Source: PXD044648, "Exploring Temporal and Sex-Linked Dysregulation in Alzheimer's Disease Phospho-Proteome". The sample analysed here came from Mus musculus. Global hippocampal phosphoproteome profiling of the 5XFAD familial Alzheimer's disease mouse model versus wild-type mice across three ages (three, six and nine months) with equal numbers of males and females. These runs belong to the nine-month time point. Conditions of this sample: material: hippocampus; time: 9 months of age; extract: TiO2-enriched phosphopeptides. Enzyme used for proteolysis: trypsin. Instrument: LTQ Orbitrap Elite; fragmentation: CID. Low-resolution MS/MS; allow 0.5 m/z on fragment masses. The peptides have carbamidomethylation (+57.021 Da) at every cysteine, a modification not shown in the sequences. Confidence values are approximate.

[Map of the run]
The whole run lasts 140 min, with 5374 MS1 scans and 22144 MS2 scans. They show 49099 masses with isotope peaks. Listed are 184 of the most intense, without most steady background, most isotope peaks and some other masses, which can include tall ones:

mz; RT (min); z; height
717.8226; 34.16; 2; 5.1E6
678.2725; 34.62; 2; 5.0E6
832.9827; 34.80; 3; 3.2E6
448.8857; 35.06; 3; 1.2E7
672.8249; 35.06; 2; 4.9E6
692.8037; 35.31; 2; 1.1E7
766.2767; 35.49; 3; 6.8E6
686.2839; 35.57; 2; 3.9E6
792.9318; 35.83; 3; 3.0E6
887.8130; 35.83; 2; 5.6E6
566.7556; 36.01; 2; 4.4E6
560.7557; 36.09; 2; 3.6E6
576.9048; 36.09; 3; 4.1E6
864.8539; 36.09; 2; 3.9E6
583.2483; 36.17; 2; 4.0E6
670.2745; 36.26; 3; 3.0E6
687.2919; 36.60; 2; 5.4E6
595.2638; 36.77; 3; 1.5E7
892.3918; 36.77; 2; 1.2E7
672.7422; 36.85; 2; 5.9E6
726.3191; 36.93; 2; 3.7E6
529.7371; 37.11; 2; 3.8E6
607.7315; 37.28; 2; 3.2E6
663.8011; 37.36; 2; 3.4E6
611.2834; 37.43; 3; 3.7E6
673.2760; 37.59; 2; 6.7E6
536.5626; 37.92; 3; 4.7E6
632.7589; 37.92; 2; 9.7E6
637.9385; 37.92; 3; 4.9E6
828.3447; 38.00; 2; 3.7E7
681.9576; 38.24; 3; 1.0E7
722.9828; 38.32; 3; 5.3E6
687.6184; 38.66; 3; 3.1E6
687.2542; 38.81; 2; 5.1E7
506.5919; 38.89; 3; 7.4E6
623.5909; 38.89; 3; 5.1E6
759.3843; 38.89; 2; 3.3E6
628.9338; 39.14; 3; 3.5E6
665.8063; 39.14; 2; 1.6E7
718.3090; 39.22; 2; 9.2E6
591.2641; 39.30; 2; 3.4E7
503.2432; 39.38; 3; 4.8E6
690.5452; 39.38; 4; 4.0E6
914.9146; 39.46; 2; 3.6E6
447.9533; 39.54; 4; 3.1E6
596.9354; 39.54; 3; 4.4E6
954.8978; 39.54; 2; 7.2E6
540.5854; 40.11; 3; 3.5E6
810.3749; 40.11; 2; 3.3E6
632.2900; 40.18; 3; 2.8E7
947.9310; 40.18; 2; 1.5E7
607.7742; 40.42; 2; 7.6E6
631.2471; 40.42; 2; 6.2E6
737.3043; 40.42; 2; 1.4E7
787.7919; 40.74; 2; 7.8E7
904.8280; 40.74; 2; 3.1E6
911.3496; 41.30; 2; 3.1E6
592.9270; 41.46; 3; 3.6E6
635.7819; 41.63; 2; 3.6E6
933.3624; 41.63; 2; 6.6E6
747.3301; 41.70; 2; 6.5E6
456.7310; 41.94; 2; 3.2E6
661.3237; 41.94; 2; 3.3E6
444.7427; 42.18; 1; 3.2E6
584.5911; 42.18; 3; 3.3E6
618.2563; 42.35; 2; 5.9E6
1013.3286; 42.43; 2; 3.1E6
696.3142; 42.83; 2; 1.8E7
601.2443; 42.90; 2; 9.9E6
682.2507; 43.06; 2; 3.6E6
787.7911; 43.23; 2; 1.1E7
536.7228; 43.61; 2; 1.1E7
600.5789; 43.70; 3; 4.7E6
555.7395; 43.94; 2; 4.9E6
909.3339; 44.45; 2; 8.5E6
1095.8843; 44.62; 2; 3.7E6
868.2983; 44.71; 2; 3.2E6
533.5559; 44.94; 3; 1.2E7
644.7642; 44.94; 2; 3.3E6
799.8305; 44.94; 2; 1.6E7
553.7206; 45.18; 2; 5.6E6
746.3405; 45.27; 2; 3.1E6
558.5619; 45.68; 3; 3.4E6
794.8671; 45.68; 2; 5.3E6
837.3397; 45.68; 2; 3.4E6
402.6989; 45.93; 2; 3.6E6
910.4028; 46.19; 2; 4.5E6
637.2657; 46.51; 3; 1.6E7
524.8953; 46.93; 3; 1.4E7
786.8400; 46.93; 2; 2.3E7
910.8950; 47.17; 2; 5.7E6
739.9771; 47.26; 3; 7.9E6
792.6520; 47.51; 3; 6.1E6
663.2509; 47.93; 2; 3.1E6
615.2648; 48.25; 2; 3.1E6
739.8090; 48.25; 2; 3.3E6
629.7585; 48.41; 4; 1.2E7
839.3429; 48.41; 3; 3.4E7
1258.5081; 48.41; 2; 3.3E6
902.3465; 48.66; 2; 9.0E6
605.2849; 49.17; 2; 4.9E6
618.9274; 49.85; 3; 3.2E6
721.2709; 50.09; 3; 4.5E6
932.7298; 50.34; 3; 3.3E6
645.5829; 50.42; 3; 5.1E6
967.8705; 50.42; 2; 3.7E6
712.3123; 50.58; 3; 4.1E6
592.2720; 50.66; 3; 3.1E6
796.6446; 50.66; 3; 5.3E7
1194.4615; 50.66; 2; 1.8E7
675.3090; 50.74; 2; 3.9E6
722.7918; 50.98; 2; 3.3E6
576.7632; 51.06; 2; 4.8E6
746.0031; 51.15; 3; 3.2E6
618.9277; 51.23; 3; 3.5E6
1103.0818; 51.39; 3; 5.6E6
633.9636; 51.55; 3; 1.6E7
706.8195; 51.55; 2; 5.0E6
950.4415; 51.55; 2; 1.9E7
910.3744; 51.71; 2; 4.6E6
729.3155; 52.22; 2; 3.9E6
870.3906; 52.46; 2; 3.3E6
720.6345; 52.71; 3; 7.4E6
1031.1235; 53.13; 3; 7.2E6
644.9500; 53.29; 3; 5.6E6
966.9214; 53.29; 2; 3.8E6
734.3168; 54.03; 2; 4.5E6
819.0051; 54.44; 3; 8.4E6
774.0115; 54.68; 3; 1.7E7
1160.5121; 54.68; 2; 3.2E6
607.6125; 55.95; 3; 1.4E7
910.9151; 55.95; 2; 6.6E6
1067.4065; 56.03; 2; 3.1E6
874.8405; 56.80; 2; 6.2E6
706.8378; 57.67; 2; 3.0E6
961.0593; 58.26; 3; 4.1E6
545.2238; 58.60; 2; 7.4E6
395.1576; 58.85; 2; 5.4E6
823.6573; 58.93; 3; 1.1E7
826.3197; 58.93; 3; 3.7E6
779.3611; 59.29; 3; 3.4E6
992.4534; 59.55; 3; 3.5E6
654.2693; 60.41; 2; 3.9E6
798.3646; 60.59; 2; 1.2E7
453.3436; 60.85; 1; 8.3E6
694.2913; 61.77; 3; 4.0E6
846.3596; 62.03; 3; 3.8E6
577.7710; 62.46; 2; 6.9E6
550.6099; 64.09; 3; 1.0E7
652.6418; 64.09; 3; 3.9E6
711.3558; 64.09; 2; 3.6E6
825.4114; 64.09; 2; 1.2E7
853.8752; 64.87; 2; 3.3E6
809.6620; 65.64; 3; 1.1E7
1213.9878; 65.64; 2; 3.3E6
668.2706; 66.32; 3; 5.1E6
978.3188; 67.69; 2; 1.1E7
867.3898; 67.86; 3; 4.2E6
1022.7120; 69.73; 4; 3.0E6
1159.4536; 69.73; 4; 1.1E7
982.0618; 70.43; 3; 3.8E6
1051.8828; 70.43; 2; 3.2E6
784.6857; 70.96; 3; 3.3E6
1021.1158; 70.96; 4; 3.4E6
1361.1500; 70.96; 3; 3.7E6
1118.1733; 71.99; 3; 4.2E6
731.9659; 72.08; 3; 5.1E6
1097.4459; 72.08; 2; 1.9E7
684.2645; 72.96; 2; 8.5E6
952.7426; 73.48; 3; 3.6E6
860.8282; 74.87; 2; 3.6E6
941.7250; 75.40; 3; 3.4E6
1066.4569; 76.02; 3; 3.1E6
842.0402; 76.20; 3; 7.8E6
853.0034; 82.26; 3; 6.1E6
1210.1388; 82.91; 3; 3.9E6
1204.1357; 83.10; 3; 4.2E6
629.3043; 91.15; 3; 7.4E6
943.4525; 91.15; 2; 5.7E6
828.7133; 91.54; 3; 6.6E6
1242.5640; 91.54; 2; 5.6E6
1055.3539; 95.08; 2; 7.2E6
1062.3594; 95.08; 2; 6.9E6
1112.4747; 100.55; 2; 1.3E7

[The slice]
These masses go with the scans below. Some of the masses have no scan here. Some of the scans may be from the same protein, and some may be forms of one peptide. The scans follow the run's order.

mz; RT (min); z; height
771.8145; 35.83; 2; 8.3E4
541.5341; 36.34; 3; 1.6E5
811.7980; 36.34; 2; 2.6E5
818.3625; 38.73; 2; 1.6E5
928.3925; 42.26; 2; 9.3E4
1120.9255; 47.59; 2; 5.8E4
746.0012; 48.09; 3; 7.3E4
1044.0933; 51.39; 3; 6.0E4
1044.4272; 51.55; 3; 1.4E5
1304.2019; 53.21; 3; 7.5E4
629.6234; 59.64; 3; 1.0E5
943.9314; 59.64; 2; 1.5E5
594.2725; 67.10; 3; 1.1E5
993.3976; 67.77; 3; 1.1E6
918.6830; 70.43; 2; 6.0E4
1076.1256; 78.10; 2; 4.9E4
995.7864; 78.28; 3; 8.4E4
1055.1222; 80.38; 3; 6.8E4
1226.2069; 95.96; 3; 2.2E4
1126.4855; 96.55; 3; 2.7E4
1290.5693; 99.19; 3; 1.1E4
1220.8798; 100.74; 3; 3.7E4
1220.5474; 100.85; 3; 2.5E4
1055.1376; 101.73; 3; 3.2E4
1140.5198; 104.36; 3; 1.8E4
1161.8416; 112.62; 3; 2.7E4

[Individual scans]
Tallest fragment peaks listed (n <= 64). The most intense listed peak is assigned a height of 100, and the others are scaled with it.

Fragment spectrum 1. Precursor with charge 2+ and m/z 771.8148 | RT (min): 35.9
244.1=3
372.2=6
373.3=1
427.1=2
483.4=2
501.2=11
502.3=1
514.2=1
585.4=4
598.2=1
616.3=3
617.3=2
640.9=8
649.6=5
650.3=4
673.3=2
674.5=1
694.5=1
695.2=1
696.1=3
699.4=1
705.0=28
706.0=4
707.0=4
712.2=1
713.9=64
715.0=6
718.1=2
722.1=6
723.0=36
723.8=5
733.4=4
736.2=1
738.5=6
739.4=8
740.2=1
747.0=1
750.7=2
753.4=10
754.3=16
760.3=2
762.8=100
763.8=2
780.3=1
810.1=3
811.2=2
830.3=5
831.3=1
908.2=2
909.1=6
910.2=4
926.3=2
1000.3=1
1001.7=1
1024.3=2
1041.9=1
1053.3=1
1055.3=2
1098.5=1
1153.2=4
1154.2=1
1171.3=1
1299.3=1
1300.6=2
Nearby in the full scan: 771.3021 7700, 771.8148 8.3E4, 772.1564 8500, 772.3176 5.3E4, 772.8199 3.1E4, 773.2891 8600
Assigned peaks: 762.8 is precursor-H2O²⁺, 723.0 is precursor-H3PO4²⁺, 501.2 is y4, 909.1 is b8-H2O, 372.2 is y3, 830.3 is y7, 1153.2 is b10-H2O, 585.4 is y10²⁺, 910.2 is b8-H2O M+1, 616.3 is y5, 810.1 is b7-H2O, 696.1 is b6-NH3, 244.1 is y2, 427.1 is b4-H2O, 617.3 is y5 M+1, 502.3 is y4 M+1, 373.3 is y3 M+1, 831.3 is y7 M+1, 1171.3 is b10, 1154.2 is b10-H2O M+1, 514.2 is b5-H3PO4
Putative peptide: EDEAS(ph)TDVDEKPK [more likely than not] or EDEAST(ph)DVDEKPK [less likely]

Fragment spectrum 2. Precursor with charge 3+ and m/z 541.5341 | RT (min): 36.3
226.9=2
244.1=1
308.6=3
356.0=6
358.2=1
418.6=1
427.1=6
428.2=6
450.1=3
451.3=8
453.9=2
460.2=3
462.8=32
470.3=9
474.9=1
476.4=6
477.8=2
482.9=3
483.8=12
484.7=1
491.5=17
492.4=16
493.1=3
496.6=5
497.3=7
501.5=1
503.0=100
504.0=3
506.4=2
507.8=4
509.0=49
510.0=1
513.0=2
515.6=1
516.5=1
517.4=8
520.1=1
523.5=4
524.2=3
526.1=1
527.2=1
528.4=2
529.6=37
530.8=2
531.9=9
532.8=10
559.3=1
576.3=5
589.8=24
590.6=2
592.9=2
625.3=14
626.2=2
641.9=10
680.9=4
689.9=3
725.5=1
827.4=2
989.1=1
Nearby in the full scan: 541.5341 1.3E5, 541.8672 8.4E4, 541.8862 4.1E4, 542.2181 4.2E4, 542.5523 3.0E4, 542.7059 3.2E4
Assigned peaks: 509.0 is precursor-H3PO4³⁺, 589.8 is y9²⁺, 625.3 is y10²⁺, 497.3 is y8-H2O²⁺, 427.1 is b4-H2O, 576.3 is y10-H3PO4²⁺, 680.9 is y11-H2O²⁺
Putative peptide: EDEAS(ph)T(ph)DVDEKPK [almost certain]

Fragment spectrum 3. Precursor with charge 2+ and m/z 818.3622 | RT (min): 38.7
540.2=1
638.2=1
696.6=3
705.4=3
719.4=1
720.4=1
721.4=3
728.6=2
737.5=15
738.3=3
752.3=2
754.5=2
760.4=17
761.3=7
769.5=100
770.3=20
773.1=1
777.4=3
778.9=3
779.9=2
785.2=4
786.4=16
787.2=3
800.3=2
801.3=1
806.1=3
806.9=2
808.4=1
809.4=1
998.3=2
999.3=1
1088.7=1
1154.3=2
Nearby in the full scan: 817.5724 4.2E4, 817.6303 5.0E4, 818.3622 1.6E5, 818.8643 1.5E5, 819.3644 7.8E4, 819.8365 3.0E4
Assigned peaks: 769.5 is precursor-H3PO4²⁺, 696.6 is b13-H3PO4²⁺
Putative peptide: GM(ox)IIEHEGDRPAS(ph)K [about even]

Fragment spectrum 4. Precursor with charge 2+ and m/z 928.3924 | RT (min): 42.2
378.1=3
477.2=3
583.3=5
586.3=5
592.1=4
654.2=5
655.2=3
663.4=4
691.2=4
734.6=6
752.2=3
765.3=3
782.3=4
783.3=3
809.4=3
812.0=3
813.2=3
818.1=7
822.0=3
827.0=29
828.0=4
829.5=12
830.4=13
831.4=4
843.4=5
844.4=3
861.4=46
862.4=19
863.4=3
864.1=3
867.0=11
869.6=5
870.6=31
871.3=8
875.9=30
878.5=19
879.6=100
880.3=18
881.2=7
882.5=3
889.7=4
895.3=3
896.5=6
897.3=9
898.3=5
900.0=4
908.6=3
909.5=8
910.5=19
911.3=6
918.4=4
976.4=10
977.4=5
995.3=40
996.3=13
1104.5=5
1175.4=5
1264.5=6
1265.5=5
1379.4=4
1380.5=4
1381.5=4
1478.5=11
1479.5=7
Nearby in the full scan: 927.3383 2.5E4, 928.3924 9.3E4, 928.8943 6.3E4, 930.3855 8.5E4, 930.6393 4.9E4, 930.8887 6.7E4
Assigned peaks: 879.6 is precursor-H3PO4²⁺, 861.4 is y9, 995.3 is b10, 875.9 is b18²⁺, 827.0 is b18-H3PO4²⁺, 862.4 is y9 M+1, 880.3 is b9, 996.3 is b10 M+1, 867.0 is b18-H2O²⁺, 1478.5 is b15, 976.4 is y10, 897.3 is b10-H3PO4, 881.2 is b9 M+1, 1479.5 is b15 M+1, 1264.5 is b13, 654.2 is b7-H3PO4, 1104.5 is y12, 1265.5 is b13 M+1, 583.3 is b6-H3PO4, 843.4 is y9-H2O, 898.3 is b10-H3PO4 M+1, 592.1 is y6, 1381.5 is b15-H3PO4 M+1, 1380.5 is b15-H3PO4, 782.3 is b9-H3PO4, 1379.4 is b14, 752.2 is b7, 809.4 is b8, 655.2 is b7-H3PO4 M+1, 378.1 is y4, 477.2 is y5
Putative peptide: RAQT(ph)GSAGADPTADVSGQS [about even] or RAQTGS(ph)AGADPTADVSGQS [about even]

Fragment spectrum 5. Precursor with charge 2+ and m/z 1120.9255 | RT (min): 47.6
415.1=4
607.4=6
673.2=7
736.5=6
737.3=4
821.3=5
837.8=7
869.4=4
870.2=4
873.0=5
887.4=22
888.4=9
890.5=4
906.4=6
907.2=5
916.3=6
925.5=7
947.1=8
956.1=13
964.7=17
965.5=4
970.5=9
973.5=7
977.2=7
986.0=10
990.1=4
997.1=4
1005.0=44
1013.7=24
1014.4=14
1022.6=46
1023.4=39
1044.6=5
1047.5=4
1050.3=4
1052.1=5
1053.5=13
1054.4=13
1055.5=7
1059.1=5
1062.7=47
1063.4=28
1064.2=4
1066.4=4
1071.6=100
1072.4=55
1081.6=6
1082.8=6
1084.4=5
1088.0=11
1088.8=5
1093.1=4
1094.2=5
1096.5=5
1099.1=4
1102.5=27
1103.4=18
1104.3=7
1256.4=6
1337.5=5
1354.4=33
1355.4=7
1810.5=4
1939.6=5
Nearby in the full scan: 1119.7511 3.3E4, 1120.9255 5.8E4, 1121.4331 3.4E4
Assigned peaks: 1071.6 is precursor-H3PO4²⁺, 1062.7 is b19²⁺, 1005.0 is b18-H2O²⁺, 1354.4 is b12, 1013.7 is b19-H3PO4²⁺ or b18²⁺, 887.4 is y8, 964.7 is b18-H3PO4²⁺, 1053.5 is b19-H2O²⁺, 986.0 is y17²⁺, 888.4 is y8 M+1, 970.5 is b17²⁺, 1355.4 is b12 M+1, 1256.4 is b12-H3PO4, 1939.6 is b17, 1084.4 is b10-H3PO4, 1337.5 is b12-NH3, 1810.5 is b16, 869.4 is y8-H2O
Putative peptide: AAQS(ph)PQQHS(ph)SGDPTEEESPV [about even] or AAQS(ph)PQQHSS(ph)GDPTEEESPV [less likely]

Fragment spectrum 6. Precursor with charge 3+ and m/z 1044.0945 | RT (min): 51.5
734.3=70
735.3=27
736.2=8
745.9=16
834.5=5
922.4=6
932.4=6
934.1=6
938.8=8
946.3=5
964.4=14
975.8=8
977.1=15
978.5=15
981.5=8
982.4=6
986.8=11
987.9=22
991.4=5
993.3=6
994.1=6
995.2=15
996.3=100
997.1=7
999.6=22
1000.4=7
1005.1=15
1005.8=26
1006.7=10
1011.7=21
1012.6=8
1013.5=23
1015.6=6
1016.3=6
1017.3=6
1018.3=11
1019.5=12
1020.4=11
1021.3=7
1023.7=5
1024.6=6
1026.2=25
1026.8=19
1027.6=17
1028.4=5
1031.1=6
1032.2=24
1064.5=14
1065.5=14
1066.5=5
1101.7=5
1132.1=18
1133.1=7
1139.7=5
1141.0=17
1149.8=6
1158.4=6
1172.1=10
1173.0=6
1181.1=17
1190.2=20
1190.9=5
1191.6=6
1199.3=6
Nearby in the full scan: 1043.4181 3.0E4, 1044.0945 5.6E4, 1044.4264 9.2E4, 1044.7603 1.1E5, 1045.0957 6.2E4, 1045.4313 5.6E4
Assigned peaks: 734.3 is y8, 735.3 is y8 M+1, 1011.7 is precursor-H3PO4³⁺, 745.9 is y16²⁺, 1064.5 is y12, 964.4 is b8-H2O, 1139.7 is y23²⁺
Putative peptide: EDKS(ph)PSEESTTTTS(ph)PESISGSVPSSGSSGR [less likely] or EDKS(ph)PSEES(ph)TTTTSPESISGSVPSSGSSGR [less likely] or EDKS(ph)PS(ph)EESTTTTSPESISGSVPSSGSSGR [less likely] or EDKSPS(ph)EESTTTTS(ph)PESISGSVPSSGSSGR [less likely]

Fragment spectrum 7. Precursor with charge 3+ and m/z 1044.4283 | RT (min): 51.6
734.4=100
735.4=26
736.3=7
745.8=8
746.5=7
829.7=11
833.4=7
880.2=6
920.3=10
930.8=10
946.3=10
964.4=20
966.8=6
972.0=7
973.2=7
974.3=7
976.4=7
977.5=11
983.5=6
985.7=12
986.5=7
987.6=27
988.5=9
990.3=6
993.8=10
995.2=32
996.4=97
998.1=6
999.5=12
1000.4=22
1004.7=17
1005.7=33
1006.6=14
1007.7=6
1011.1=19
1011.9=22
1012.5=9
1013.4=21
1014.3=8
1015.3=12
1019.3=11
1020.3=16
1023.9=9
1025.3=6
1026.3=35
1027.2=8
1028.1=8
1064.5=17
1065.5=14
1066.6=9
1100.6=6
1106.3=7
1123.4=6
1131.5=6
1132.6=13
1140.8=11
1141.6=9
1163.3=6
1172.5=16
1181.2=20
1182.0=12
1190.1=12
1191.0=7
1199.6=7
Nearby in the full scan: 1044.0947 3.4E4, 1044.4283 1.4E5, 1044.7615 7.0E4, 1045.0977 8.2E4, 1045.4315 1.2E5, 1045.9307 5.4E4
Assigned peaks: 734.4 is y8, 1026.3 is y22-H3PO4²⁺, 735.4 is y8 M+1, 1064.5 is y12, 1065.5 is y12 M+1, 977.5 is y11 or b17²⁺, 920.3 is y10, 833.4 is y9, 1100.6 is b21-H3PO4²⁺
Putative peptide: EDKS(ph)PSEESTTTTS(ph)PESISGSVPSSGSSGR as its M+1 isotope [less likely] or EDKSPS(ph)EESTTTTS(ph)PESISGSVPSSGSSGR as its M+1 isotope [less likely] or EDKS(ph)PSEES(ph)TTTTSPESISGSVPSSGSSGR as its M+1 isotope [less likely]

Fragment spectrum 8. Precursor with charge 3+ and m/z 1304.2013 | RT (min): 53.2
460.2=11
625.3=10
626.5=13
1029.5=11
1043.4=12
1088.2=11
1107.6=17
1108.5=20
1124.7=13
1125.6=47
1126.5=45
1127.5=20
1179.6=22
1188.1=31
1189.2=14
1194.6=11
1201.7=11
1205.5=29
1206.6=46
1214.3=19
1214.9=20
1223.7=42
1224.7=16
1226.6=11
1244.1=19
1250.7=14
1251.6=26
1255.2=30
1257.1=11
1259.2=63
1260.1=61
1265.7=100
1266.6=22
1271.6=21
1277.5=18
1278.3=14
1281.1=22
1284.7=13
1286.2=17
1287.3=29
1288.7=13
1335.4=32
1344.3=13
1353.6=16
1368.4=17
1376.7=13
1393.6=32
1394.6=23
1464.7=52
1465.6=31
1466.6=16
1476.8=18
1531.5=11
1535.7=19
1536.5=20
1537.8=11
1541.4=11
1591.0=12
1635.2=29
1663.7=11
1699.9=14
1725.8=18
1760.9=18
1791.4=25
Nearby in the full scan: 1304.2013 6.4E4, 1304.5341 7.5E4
Assigned peaks: 1259.2 is b24²⁺, 1464.7 is y14, 1125.6 is y11, 1223.7 is b23²⁺, 1393.6 is y13, 1465.6 is y14 M+1, 1188.1 is b22²⁺, 1791.4 is y34²⁺, 1394.6 is y13 M+1, 1271.6 is precursor-H3PO4³⁺, 1536.5 is y15 M+1, 1108.5 is y11-NH3, 1535.7 is y15, 1725.8 is b33²⁺, 1476.8 is y28²⁺ or b29-H3PO4²⁺, 1107.6 is y11-H2O, 1376.7 is y26²⁺, 1344.3 is b26-H3PO4²⁺, 1029.5 is b10, 1541.4 is y29²⁺ or b30-H3PO4²⁺, 460.2 is y4, 1663.7 is y17, 1194.6 is y12-H3PO4 or y34³⁺, 625.3 is b6-H2O
Putative peptide: EAQGQEGEEAEEGEEKEEEEGAAATS(ph)PPAEEAASPEK as its M+1 isotope [more likely than not] or EAQGQEGEEAEEGEEKEEEEGAAATSPPAEEAAS(ph)PEK as its M+1 isotope [less likely] or EAQGQEGEEAEEGEEKEEEEGAAAT(ph)SPPAEEAASPEK as its M+1 isotope [less likely]

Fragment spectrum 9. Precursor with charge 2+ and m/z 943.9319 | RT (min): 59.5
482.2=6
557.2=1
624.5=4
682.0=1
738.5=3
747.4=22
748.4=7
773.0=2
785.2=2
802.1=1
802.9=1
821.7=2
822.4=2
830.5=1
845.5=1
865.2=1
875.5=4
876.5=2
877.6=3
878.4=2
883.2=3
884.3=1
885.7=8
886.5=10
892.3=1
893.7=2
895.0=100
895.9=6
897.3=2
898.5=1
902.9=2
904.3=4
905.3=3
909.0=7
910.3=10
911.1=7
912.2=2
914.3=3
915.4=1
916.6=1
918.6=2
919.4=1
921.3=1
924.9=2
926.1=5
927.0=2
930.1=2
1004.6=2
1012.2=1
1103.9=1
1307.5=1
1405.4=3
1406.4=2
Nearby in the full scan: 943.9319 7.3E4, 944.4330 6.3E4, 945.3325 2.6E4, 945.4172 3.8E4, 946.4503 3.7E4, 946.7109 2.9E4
Assigned peaks: 895.0 is precursor-H3PO4²⁺, 747.4 is y7, 748.4 is y7 M+1, 482.2 is y4, 875.5 is y8, 624.5 is y11²⁺, 738.5 is y13²⁺, 914.3 is b8-H3PO4, 883.2 is b7, 1405.4 is b12, 773.0 is y14-H3PO4²⁺, 876.5 is y8 M+1, 785.2 is b7-H3PO4, 1406.4 is b12 M+1, 915.4 is b8-H3PO4 M+1, 884.3 is b7 M+1, 1307.5 is b12-H3PO4, 1012.2 is b8
Putative peptide: (ac)-SDS(ph)LDNEEKPPAPPLR [highly likely]

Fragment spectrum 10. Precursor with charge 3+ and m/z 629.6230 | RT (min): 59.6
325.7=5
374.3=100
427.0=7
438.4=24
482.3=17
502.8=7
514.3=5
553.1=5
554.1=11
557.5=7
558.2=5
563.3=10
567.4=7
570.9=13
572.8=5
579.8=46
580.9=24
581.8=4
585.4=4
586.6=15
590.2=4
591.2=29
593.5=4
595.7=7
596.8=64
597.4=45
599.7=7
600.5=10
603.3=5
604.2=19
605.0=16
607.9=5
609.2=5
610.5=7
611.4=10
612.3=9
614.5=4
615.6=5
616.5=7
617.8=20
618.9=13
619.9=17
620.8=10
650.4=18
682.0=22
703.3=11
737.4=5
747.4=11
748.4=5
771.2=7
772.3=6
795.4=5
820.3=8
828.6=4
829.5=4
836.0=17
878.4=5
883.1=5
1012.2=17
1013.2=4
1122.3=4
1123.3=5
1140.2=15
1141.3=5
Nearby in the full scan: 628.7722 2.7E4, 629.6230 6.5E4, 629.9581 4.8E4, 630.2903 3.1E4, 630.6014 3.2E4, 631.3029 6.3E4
Same neutral mass as scan 9, in a different charge state and at about the same time. Shared peaks include that scan's b7, b8, y4 and y7.
Assigned peaks: 374.3 is y7²⁺, 596.8 is precursor-H3PO4³⁺, 438.4 is y8²⁺, 682.0 is y12²⁺, 650.4 is y6, 482.3 is y4, 1012.2 is b8, 586.6 is y15³⁺, 1140.2 is b9, 570.9 is b9²⁺, 747.4 is y7, 703.3 is b12²⁺, 427.0 is b4-H3PO4, 502.8 is y9²⁺, 567.4 is y10²⁺, 748.4 is y7 M+1, 883.1 is b7, 325.7 is y6²⁺, 1141.3 is b9 M+1, 1122.3 is b9-H2O, 1013.2 is b8 M+1
Putative peptide: (ac)-SDS(ph)LDNEEKPPAPPLR [about even] or (ac)-S(ph)DSLDNEEKPPAPPLR [about even]

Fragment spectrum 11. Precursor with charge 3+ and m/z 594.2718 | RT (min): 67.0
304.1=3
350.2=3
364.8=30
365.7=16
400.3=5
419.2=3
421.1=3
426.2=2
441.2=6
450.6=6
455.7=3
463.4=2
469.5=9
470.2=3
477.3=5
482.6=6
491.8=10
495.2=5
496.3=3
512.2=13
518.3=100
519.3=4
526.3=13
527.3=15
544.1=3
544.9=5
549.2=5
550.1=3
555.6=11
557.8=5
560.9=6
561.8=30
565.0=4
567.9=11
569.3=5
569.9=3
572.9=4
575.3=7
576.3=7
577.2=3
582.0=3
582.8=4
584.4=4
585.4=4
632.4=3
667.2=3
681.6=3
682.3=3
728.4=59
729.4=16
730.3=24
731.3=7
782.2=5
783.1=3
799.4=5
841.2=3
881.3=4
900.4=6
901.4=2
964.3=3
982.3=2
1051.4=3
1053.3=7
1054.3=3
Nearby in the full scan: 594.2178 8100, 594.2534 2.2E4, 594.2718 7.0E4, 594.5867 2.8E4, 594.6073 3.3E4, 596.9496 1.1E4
Assigned peaks: 518.3 is y4, 728.4 is y6, 561.8 is precursor-H3PO4³⁺, 364.8 is y6²⁺, 730.3 is b14-H2O²⁺, 729.4 is y6 M+1, 527.3 is b10²⁺, 491.8 is b9²⁺, 1053.3 is b10, 900.4 is y8, 450.6 is y8²⁺, 569.3 is b6-H3PO4, 782.2 is b7, 799.4 is y7, 557.8 is y10²⁺, 519.3 is y4 M+1, 881.3 is b8, 964.3 is b9-H2O, 304.1 is y2, 667.2 is b6, 783.1 is b7 M+1, 419.2 is y3, 1054.3 is b10 M+1, 982.3 is b9, 901.4 is y8 M+1
Putative peptide: ST(ph)PTAEDVTAPLVDER [about even] or S(ph)TPTAEDVTAPLVDER [less likely] or STPT(ph)AEDVTAPLVDER [less likely]

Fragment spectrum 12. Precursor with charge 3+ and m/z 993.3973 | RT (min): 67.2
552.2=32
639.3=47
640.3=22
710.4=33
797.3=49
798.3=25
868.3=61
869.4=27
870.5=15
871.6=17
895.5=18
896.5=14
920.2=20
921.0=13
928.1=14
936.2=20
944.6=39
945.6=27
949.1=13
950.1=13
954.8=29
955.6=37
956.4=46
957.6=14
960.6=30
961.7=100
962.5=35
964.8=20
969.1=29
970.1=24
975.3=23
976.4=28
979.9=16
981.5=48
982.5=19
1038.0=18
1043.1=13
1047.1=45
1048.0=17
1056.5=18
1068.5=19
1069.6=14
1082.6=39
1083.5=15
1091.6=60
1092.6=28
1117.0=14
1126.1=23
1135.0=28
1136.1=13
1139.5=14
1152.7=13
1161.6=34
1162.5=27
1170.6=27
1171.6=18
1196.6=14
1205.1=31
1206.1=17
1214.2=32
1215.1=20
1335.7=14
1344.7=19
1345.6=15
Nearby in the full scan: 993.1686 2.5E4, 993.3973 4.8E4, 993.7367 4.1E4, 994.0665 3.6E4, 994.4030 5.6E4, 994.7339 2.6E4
Assigned peaks: 868.3 is y10, 1091.6 is b20²⁺, 797.3 is y9, 981.5 is y11, 639.3 is y7, 1047.1 is b19-H2O²⁺, 1161.6 is b22-H2O²⁺, 710.4 is y8, 1214.2 is b23²⁺, 552.2 is y6, 1205.1 is b23-H2O²⁺, 960.6 is precursor-H3PO4³⁺, 969.1 is y20²⁺, 1135.0 is b21²⁺, 869.4 is y10 M+1, 1170.6 is b22²⁺, 798.3 is y9 M+1, 640.3 is y7 M+1, 1068.5 is y12, 1344.7 is b26²⁺, 982.5 is y11 M+1, 1139.5 is y13, 1069.6 is y12 M+1
Putative peptide: DSQDTS(ph)AEQSDHDDEVASLASASGGFGSK [less likely] or DS(ph)QDTSAEQSDHDDEVASLASASGGFGSK [less likely] or DSQDT(ph)SAEQSDHDDEVASLASASGGFGSK [less likely] or DSQDTSAEQS(ph)DHDDEVASLASASGGFGSK [less likely]

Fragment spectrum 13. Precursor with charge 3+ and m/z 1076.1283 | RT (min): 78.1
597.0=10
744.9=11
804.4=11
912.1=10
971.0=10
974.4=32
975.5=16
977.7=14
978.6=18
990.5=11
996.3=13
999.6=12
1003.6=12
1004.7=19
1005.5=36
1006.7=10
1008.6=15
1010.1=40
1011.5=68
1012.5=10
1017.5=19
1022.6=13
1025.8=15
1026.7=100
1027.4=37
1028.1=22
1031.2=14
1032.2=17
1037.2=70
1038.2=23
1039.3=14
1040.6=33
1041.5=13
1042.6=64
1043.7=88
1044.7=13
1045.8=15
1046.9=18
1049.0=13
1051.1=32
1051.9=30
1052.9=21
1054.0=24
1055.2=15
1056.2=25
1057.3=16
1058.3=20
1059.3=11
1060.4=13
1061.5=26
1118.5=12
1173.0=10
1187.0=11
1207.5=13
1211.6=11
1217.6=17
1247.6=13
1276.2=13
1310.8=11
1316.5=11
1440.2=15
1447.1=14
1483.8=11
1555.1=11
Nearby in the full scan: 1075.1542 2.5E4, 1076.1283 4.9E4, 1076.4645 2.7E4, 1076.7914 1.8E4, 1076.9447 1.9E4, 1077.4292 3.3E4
Assigned peaks: 974.4 is y9, 1061.5 is y10, 1217.6 is b11, 975.5 is y9 M+1, 1276.2 is b23²⁺, 1247.6 is y12, 1118.5 is b10, 804.4 is y7, 1211.6 is b22²⁺, 744.9 is y14²⁺
Putative peptide: TVDETDNLTEVS(ph)S(ph)GEQLDASGLEAETLNK as its M+1 isotope [more likely than not]

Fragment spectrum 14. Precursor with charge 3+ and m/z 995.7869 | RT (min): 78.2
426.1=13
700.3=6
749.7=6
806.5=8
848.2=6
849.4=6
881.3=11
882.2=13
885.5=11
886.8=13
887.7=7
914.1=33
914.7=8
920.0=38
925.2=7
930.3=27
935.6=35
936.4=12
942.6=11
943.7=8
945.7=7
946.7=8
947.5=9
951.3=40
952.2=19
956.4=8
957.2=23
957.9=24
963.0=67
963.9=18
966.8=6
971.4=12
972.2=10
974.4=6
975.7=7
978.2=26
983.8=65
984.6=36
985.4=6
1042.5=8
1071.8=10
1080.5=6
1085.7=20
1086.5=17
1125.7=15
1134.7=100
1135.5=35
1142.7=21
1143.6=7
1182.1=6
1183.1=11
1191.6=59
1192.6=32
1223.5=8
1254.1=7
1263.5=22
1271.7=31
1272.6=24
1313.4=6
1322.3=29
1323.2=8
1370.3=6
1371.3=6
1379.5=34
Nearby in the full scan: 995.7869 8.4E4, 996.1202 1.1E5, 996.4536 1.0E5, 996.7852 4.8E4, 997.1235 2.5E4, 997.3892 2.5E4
Assigned peaks: 1134.7 is y20²⁺, 1191.6 is y21²⁺, 920.0 is y24³⁺, 935.6 is y16²⁺, 1379.5 is y24²⁺, 914.1 is b17-H3PO4²⁺, 1271.7 is y22²⁺, 1322.3 is y23²⁺, 957.9 is b18-H3PO4²⁺, 1142.7 is y21-H3PO4²⁺, 1085.7 is y20-H3PO4²⁺ or y19²⁺, 1125.7 is y20-H2O²⁺, 426.1 is b4-H2O, 1071.8 is b20-H3PO4²⁺, 956.4 is y8-H2O, 1042.5 is y18²⁺, 974.4 is y8
Putative peptide: EVNTCNPSTITGTLS(ph)RLSLDEDEEPK [less likely] or EVNTCNPSTIT(ph)GTLSRLSLDEDEEPK [less likely] or EVNTCNPSTITGT(ph)LSRLSLDEDEEPK [less likely] or EVNTCNPSTITGTLSRLS(ph)LDEDEEPK [less likely]

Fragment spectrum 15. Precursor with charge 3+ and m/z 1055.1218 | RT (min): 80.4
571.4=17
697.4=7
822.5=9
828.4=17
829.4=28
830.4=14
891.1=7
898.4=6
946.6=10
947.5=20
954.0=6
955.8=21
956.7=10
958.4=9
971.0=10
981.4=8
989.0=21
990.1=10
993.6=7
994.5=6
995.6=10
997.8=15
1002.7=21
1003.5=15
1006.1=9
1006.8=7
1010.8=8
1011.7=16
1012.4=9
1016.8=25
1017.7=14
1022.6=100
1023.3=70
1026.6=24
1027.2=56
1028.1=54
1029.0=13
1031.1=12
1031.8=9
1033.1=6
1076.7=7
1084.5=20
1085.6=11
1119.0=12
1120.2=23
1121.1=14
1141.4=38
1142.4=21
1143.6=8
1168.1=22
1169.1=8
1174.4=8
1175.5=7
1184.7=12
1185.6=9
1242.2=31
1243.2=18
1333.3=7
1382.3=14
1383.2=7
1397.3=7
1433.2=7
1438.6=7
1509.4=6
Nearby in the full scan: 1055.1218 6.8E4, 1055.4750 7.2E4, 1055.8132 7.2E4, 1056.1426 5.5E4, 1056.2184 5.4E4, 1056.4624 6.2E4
Assigned peaks: 1022.6 is precursor-H3PO4³⁺, 1242.2 is y23²⁺, 829.4 is y8, 1120.2 is y21²⁺, 1168.1 is b21²⁺, 1084.5 is y20²⁺, 571.4 is y5-NH3, 830.4 is y8 M+1, 1382.3 is y25²⁺, 1184.7 is y22²⁺, 1119.0 is b21-H3PO4²⁺, 995.6 is b18²⁺, 946.6 is b18-H3PO4²⁺, 971.0 is y18²⁺, 958.4 is y9, 822.5 is y16²⁺, 1174.4 is y11, 891.1 is y17²⁺, 1433.2 is y27-H3PO4²⁺, 1175.5 is y11 M+1, 993.6 is y28-H3PO4³⁺, 1333.3 is y25-H3PO4²⁺, 1509.4 is b28²⁺, 898.4 is b9-H3PO4
Putative peptide: SLAES(ph)IDEALNCHPSGPMSEEPGSAQLEK [more likely than not] or S(ph)LAESIDEALNCHPSGPMSEEPGSAQLEK [less likely]

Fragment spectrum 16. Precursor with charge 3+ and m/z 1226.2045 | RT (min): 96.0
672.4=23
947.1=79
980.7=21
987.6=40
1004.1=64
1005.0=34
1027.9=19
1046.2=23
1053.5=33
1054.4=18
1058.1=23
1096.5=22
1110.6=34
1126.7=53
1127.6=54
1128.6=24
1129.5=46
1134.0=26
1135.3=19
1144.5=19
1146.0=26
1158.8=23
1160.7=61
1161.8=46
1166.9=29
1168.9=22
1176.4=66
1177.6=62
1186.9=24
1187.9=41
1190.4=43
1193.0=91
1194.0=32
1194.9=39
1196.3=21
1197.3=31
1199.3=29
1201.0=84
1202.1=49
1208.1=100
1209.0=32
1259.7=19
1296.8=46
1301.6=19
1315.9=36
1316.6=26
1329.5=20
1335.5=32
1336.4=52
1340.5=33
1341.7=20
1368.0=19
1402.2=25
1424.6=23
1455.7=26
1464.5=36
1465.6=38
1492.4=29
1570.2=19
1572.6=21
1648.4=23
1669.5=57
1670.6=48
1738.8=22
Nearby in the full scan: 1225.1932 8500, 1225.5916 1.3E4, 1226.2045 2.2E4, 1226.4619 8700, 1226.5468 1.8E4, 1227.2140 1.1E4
Assigned peaks: 947.1 is y17²⁺, 1004.1 is y18²⁺, 1465.6 is y13 M+1, 1464.5 is y13, 1053.5 is y19²⁺, 1335.5 is y12, 1492.4 is b26²⁺, 672.4 is b11²⁺, 1058.1 is b19-H3PO4²⁺, 1158.8 is y21-H2O²⁺, 1572.6 is b14-H3PO4
Putative peptide: ELEQM(ox)DVS(ph)SEVN(deam)IVNPFALEPTTLDNEDSDTK [less likely] or ELEQ(deam)M(ox)DVS(ph)SEVNIVNPFALEPTTLDNEDSDTK [less likely] or ELEQM(ox)DVS(ph)SEVNIVNPFALEPTTLDN(deam)EDSDTK [less likely] or ELEQM(ox)DVS(ph)SEVNIVN(deam)PFALEPTTLDNEDSDTK [less likely]

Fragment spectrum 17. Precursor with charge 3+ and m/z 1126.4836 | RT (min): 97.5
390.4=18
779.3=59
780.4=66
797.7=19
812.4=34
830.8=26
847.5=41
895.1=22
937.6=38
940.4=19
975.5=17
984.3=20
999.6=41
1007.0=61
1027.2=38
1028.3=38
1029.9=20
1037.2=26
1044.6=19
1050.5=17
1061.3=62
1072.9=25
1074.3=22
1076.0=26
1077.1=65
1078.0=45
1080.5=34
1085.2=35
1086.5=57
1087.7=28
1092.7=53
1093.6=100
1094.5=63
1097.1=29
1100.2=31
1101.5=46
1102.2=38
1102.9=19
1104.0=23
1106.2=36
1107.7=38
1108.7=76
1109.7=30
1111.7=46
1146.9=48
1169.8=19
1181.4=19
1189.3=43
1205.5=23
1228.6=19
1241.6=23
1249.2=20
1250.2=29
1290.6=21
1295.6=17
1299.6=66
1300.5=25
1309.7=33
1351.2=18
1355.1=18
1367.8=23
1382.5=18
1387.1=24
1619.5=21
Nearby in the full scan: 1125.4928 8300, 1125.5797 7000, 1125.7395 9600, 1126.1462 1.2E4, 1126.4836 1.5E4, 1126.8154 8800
Assigned peaks: 1093.6 is precursor-H3PO4³⁺, 1299.6 is b22²⁺, 779.3 is y7, 1086.5 is b18²⁺, 1250.2 is b21²⁺, 1205.5 is y11, 1290.6 is b11 or b22-H2O²⁺, 1029.9 is b17²⁺, 797.7 is y14²⁺, 390.4 is y7²⁺, 1382.5 is y25-H3PO4²⁺, 975.5 is y9
Putative peptide: EQQEDSS(ph)ATSFS(ph)DLPLYLDDPVPPPSPER as its M+1 isotope [less likely] or EQQEDS(ph)SATSFS(ph)DLPLYLDDPVPPPSPER as its M+1 isotope [less likely] or EQQEDS(ph)SATS(ph)FSDLPLYLDDPVPPPSPER as its M+1 isotope [less likely] or EQQEDS(ph)S(ph)ATSFSDLPLYLDDPVPPPSPER as its M+1 isotope [less likely]

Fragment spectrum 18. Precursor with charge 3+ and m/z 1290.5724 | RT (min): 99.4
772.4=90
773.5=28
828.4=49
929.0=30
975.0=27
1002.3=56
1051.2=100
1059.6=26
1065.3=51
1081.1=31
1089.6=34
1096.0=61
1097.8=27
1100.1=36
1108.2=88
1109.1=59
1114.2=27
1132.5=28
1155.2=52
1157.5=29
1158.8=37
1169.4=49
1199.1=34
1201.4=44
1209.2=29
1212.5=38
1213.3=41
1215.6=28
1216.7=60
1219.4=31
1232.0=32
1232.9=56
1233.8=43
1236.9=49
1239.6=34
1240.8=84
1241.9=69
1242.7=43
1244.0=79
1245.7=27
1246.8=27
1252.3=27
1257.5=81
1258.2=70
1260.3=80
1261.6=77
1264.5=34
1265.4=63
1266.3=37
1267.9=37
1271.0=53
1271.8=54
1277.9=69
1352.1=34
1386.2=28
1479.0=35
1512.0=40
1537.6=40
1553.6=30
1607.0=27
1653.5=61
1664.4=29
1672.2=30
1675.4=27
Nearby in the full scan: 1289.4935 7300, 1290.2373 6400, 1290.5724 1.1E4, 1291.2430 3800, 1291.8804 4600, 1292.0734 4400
Assigned peaks: 1051.2 is y18²⁺, 772.4 is y20³⁺ or y13²⁺, 1108.2 is y19²⁺, 1257.5 is precursor-H3PO4³⁺, 1271.0 is y22²⁺, 1512.0 is y26²⁺, 929.0 is y16²⁺, 1209.2 is y31³⁺, 1157.5 is y20²⁺, 1114.2 is b20-H3PO4²⁺
Putative peptide: ELEQMDVS(ph)SEVNIVNPFALEPTTLDNEDS(ph)DTKK as its M+2 isotope [less likely] or ELEQMDVSS(ph)EVNIVNPFALEPTTLDNEDS(ph)DTKK as its M+2 isotope [less likely] or ELEQMDVS(ph)SEVNIVNPFALEPTTLDNEDSDT(ph)KK as its M+2 isotope [less likely] or ELEQMDVSS(ph)EVNIVNPFALEPTTLDNEDSDT(ph)KK as its M+2 isotope [less likely]

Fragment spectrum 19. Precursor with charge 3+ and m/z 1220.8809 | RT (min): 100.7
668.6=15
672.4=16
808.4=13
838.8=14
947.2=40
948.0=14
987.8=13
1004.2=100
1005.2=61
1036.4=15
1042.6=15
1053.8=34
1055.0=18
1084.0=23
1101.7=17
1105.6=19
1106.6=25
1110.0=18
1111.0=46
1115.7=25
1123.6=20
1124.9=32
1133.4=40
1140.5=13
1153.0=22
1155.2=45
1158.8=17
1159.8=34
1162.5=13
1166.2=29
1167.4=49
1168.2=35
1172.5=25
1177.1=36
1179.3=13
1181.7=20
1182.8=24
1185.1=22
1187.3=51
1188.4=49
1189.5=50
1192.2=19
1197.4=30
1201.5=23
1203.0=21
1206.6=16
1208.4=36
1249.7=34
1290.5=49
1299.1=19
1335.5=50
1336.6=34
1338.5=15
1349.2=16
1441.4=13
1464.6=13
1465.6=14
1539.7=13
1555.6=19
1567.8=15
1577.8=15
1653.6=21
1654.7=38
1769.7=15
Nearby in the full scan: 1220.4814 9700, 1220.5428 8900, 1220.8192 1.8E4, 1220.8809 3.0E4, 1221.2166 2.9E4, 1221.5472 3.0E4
Assigned peaks: 1004.2 is y18²⁺, 1335.5 is y12, 1167.4 is y21²⁺, 947.2 is y17²⁺, 1053.8 is y19²⁺, 1336.6 is y12 M+1, 1653.6 is b14, 1555.6 is b14-H3PO4, 1110.0 is y20²⁺, 1036.4 is y9, 1577.8 is y14, 1465.6 is y13 M+1, 1441.4 is b12, 808.4 is y7, 1464.6 is y13
Putative peptide: ELEQMDVS(ph)SEVNIVNPFALEPTTLDNEDSDTK as its M+1 isotope [about even] or ELEQMDVSS(ph)EVNIVNPFALEPTTLDNEDSDTK as its M+1 isotope [less likely] or ELEQMDVS(ph)SEVN(deam)IVNPFALEPTTLDNEDSDTK [less likely]

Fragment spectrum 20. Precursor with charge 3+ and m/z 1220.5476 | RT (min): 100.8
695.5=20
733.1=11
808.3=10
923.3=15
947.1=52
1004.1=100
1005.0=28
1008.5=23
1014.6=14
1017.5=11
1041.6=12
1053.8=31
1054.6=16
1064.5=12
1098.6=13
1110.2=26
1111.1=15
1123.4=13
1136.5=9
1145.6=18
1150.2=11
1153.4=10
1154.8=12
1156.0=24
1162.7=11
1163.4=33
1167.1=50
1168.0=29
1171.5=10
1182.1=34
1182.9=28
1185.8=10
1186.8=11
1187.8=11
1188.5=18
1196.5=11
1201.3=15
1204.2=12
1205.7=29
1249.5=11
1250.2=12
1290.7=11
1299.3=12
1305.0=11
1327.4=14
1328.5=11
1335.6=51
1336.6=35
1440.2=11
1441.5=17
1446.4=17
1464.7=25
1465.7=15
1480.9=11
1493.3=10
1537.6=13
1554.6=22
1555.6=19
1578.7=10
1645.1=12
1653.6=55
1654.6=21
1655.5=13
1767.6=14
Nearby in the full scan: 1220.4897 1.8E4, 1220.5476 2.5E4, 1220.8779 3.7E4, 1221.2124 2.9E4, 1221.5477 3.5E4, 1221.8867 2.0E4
Assigned peaks: 1004.1 is y18²⁺, 1653.6 is b14, 947.1 is y17²⁺, 1335.6 is y12, 1167.1 is y21²⁺, 1336.6 is y12 M+1, 1163.4 is b20²⁺, 1053.8 is y19²⁺, 1110.2 is y20²⁺, 1464.7 is y13, 1554.6 is b13, 1654.6 is b14 M+1, 1555.6 is b13 M+1, 1441.5 is b12, 923.3 is y8, 1465.7 is y13 M+1, 1767.6 is b15, 1327.4 is b11, 1537.6 is b13-NH3, 1098.6 is b19²⁺, 1328.5 is b11 M+1, 1162.7 is b21-H3PO4²⁺, 808.3 is y7
Putative peptide: ELEQMDVS(ph)SEVNIVNPFALEPTTLDNEDSDTK [about even] or ELEQMDVSS(ph)EVNIVNPFALEPTTLDNEDSDTK [less likely]

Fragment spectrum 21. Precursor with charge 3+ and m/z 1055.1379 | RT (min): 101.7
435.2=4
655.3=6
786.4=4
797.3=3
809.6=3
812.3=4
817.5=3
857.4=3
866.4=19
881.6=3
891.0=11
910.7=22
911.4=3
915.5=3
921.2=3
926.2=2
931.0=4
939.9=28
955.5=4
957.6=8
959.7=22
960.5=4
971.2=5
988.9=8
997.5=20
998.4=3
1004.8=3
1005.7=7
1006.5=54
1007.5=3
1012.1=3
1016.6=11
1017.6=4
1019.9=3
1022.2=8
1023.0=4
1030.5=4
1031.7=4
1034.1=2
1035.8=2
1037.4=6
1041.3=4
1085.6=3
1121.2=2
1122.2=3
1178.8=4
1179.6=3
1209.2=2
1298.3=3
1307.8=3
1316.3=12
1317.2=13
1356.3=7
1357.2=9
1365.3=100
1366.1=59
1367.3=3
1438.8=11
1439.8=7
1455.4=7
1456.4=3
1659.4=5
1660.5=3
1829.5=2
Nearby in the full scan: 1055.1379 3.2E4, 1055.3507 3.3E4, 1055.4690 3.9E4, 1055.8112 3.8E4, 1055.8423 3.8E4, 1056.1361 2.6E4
Assigned peaks: 1365.3 is y25²⁺, 910.7 is y25³⁺, 959.7 is y26³⁺, 997.5 is y27³⁺, 866.4 is y8-H2O, 1316.3 is y25-H3PO4²⁺ or y24²⁺, 1438.8 is y26²⁺, 955.5 is y18²⁺, 1178.8 is y22²⁺, 435.2 is b4, 1012.1 is y19²⁺, 1085.6 is y20²⁺, 797.3 is y7, 1121.2 is y21²⁺
Putative peptide: SSLFPFEDAFLDDSHGDQALSSGLSS(ph)PTR [about even] or SSLFPFEDAFLDDSHGDQALSSGLS(ph)SPTR [less likely] or SSLFPFEDAFLDDSHGDQALSSGLSSPT(ph)R [less likely]

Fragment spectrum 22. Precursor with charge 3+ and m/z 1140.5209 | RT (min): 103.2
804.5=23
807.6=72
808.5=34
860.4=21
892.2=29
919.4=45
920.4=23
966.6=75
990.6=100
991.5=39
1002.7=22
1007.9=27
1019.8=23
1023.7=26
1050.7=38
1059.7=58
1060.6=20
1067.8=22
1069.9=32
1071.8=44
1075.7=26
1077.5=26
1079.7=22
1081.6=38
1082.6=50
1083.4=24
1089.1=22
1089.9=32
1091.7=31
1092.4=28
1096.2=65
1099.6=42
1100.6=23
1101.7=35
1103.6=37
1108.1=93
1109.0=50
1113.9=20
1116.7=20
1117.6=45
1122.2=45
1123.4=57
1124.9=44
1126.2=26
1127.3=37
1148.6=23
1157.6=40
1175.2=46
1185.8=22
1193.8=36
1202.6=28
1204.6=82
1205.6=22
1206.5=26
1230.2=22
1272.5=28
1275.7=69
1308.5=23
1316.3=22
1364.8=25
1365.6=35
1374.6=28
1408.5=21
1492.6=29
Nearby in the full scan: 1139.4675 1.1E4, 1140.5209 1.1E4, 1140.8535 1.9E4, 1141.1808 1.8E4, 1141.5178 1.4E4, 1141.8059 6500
Assigned peaks: 990.6 is y10, 1108.1 is precursor-H3PO4³⁺, 1204.6 is y12, 807.6 is y16²⁺, 1275.7 is y13, 1059.7 is b20-H3PO4²⁺, 919.4 is y9, 1071.8 is y20²⁺, 991.5 is y10 M+1, 1103.6 is y11, 1492.6 is b28-H2O²⁺ or y29-H3PO4²⁺, 1206.5 is b22-H2O²⁺, 920.4 is y9 M+1, 1308.5 is b24²⁺, 804.5 is y8, 1205.6 is y12 M+1, 1185.8 is y22²⁺
Putative peptide: HLSNVSSTGS(ph)IDM(ox)VDS(ph)PQLATLADEVSASLAK [less likely] or HLSNVS(ph)S(ph)TGSIDM(ox)VDSPQLATLADEVSASLAK [less likely] or HLS(ph)NVSS(ph)TGSIDM(ox)VDSPQLATLADEVSASLAK [less likely] or HLS(ph)NVS(ph)STGSIDM(ox)VDSPQLATLADEVSASLAK [less likely]

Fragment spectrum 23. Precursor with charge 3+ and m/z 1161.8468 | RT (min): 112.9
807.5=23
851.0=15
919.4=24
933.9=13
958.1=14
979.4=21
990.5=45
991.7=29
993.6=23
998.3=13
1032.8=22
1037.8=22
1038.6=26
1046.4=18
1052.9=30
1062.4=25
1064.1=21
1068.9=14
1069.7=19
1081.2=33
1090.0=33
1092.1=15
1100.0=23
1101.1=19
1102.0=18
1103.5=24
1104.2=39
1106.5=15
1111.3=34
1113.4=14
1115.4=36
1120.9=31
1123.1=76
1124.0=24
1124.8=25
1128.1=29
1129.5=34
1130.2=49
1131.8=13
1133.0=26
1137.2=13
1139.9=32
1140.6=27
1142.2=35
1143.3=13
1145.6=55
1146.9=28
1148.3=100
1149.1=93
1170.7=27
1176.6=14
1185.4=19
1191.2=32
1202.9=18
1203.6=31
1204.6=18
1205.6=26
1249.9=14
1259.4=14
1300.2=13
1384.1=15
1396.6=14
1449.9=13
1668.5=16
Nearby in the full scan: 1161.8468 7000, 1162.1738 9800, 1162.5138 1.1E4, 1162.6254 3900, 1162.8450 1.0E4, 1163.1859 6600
Assigned peaks: 1145.6 is b11-H3PO4, 1130.2 is b10, 990.5 is y10, 1142.2 is b21-H3PO4²⁺, 1129.5 is precursor-H3PO4³⁺, 1191.2 is b21²⁺, 1120.9 is y21²⁺, 1140.6 is b20²⁺, 919.4 is y9, 1103.5 is y11, 807.5 is y16²⁺, 1249.9 is y24²⁺, 1113.4 is b10-NH3, 998.3 is y19²⁺, 1300.2 is y25²⁺
Putative peptide: HLS(ph)NVS(ph)STGSIDMVDS(ph)PQLATLADEVSASLAK [less likely] or HLS(ph)NVSS(ph)TGSIDMVDS(ph)PQLATLADEVSASLAK [less likely] or HLSNVS(ph)S(ph)TGSIDMVDS(ph)PQLATLADEVSASLAK [less likely] or HLS(ph)NVSSTGS(ph)IDMVDS(ph)PQLATLADEVSASLAK [less likely]

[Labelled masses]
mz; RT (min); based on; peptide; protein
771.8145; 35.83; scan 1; EDEAS(ph)TDVDEKPK (site uncertain); Slc16a1
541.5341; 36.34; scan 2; EDEAS(ph)T(ph)DVDEKPK; Slc16a1
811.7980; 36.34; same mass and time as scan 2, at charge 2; EDEAS(ph)T(ph)DVDEKPK; Slc16a1
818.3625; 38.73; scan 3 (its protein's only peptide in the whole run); GM(ox)IIEHEGDRPAS(ph)K (uncertain); Slc8a1, if the peptide is right (rests on one peptide)
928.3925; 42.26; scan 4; RAQT(ph)GSAGADPTADVSGQS (site uncertain); Clasp2
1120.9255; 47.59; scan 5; AAQS(ph)PQQHS(ph)SGDPTEEESPV (site uncertain); Slc16a1
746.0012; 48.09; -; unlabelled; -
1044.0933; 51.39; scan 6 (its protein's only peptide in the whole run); EDKS(ph)PSEESTTTTS(ph)PESISGSVPSSGSSGR (only a guess); Rad23a, if the peptide is right (rests on one peptide)
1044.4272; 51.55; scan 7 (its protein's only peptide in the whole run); EDKS(ph)PSEESTTTTS(ph)PESISGSVPSSGSSGR as its M+1 isotope (only a guess); Rad23a, if the peptide is right (rests on one peptide)
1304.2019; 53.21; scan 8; EAQGQEGEEAEEGEEKEEEEGAAATS(ph)PPAEEAASPEK as its M+1 isotope (site uncertain); Nefh
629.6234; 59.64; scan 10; (ac)-SDS(ph)LDNEEKPPAPPLR (site uncertain); Pak3
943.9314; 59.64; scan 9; (ac)-SDS(ph)LDNEEKPPAPPLR; Pak3
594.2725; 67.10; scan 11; ST(ph)PTAEDVTAPLVDER (site uncertain); Mapt
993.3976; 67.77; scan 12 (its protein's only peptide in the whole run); DSQDTS(ph)AEQSDHDDEVASLASASGGFGSK (site uncertain); Edc4 (rests on one peptide)
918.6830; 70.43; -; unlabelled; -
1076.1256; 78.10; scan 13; TVDETDNLTEVS(ph)S(ph)GEQLDASGLEAETLNK as its M+1 isotope (uncertain); Wdr44, if the peptide is right
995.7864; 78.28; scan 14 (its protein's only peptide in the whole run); EVNTCNPSTITGTLS(ph)RLSLDEDEEPK (site uncertain); Adgrb2 (rests on one peptide)
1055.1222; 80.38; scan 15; SLAES(ph)IDEALNCHPSGPMSEEPGSAQLEK (site uncertain); Iqsec2
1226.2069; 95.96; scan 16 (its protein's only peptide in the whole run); ELEQM(ox)DVS(ph)SEVN(deam)IVNPFALEPTTLDNEDSDTK (only a guess); Slc1a1, if the peptide is right (rests on one peptide)
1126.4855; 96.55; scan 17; EQQEDSS(ph)ATSFS(ph)DLPLYLDDPVPPPSPER as its M+1 isotope (only a guess); Iqsec2, if the peptide is right
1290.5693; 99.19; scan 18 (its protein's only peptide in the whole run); ELEQMDVS(ph)SEVNIVNPFALEPTTLDNEDS(ph)DTKK as its M+2 isotope (only a guess); Slc1a1, if the peptide is right (rests on one peptide)
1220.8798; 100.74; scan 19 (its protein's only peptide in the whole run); ELEQMDVS(ph)SEVNIVNPFALEPTTLDNEDSDTK as its M+1 isotope (modification uncertain); Slc1a1 (rests on one peptide)
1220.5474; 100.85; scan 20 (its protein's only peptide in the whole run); ELEQMDVS(ph)SEVNIVNPFALEPTTLDNEDSDTK (site uncertain); Slc1a1 (rests on one peptide)
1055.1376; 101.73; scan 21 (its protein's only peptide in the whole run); SSLFPFEDAFLDDSHGDQALSSGLSS(ph)PTR (site uncertain); Cpeb3 (rests on one peptide)
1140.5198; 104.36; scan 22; HLSNVSSTGS(ph)IDM(ox)VDS(ph)PQLATLADEVSASLAK (only a guess); Mapt, if the peptide is right
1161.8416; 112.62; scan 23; HLS(ph)NVS(ph)STGSIDMVDS(ph)PQLATLADEVSASLAK (only a guess); Mapt, if the peptide is right

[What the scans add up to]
- Scans 1, 2 and 5: 2 peptides of Monocarboxylate transporter 1 (Slc16a1, P53986). These scans cover residues 457-469 and 474-493 of its 493 residues.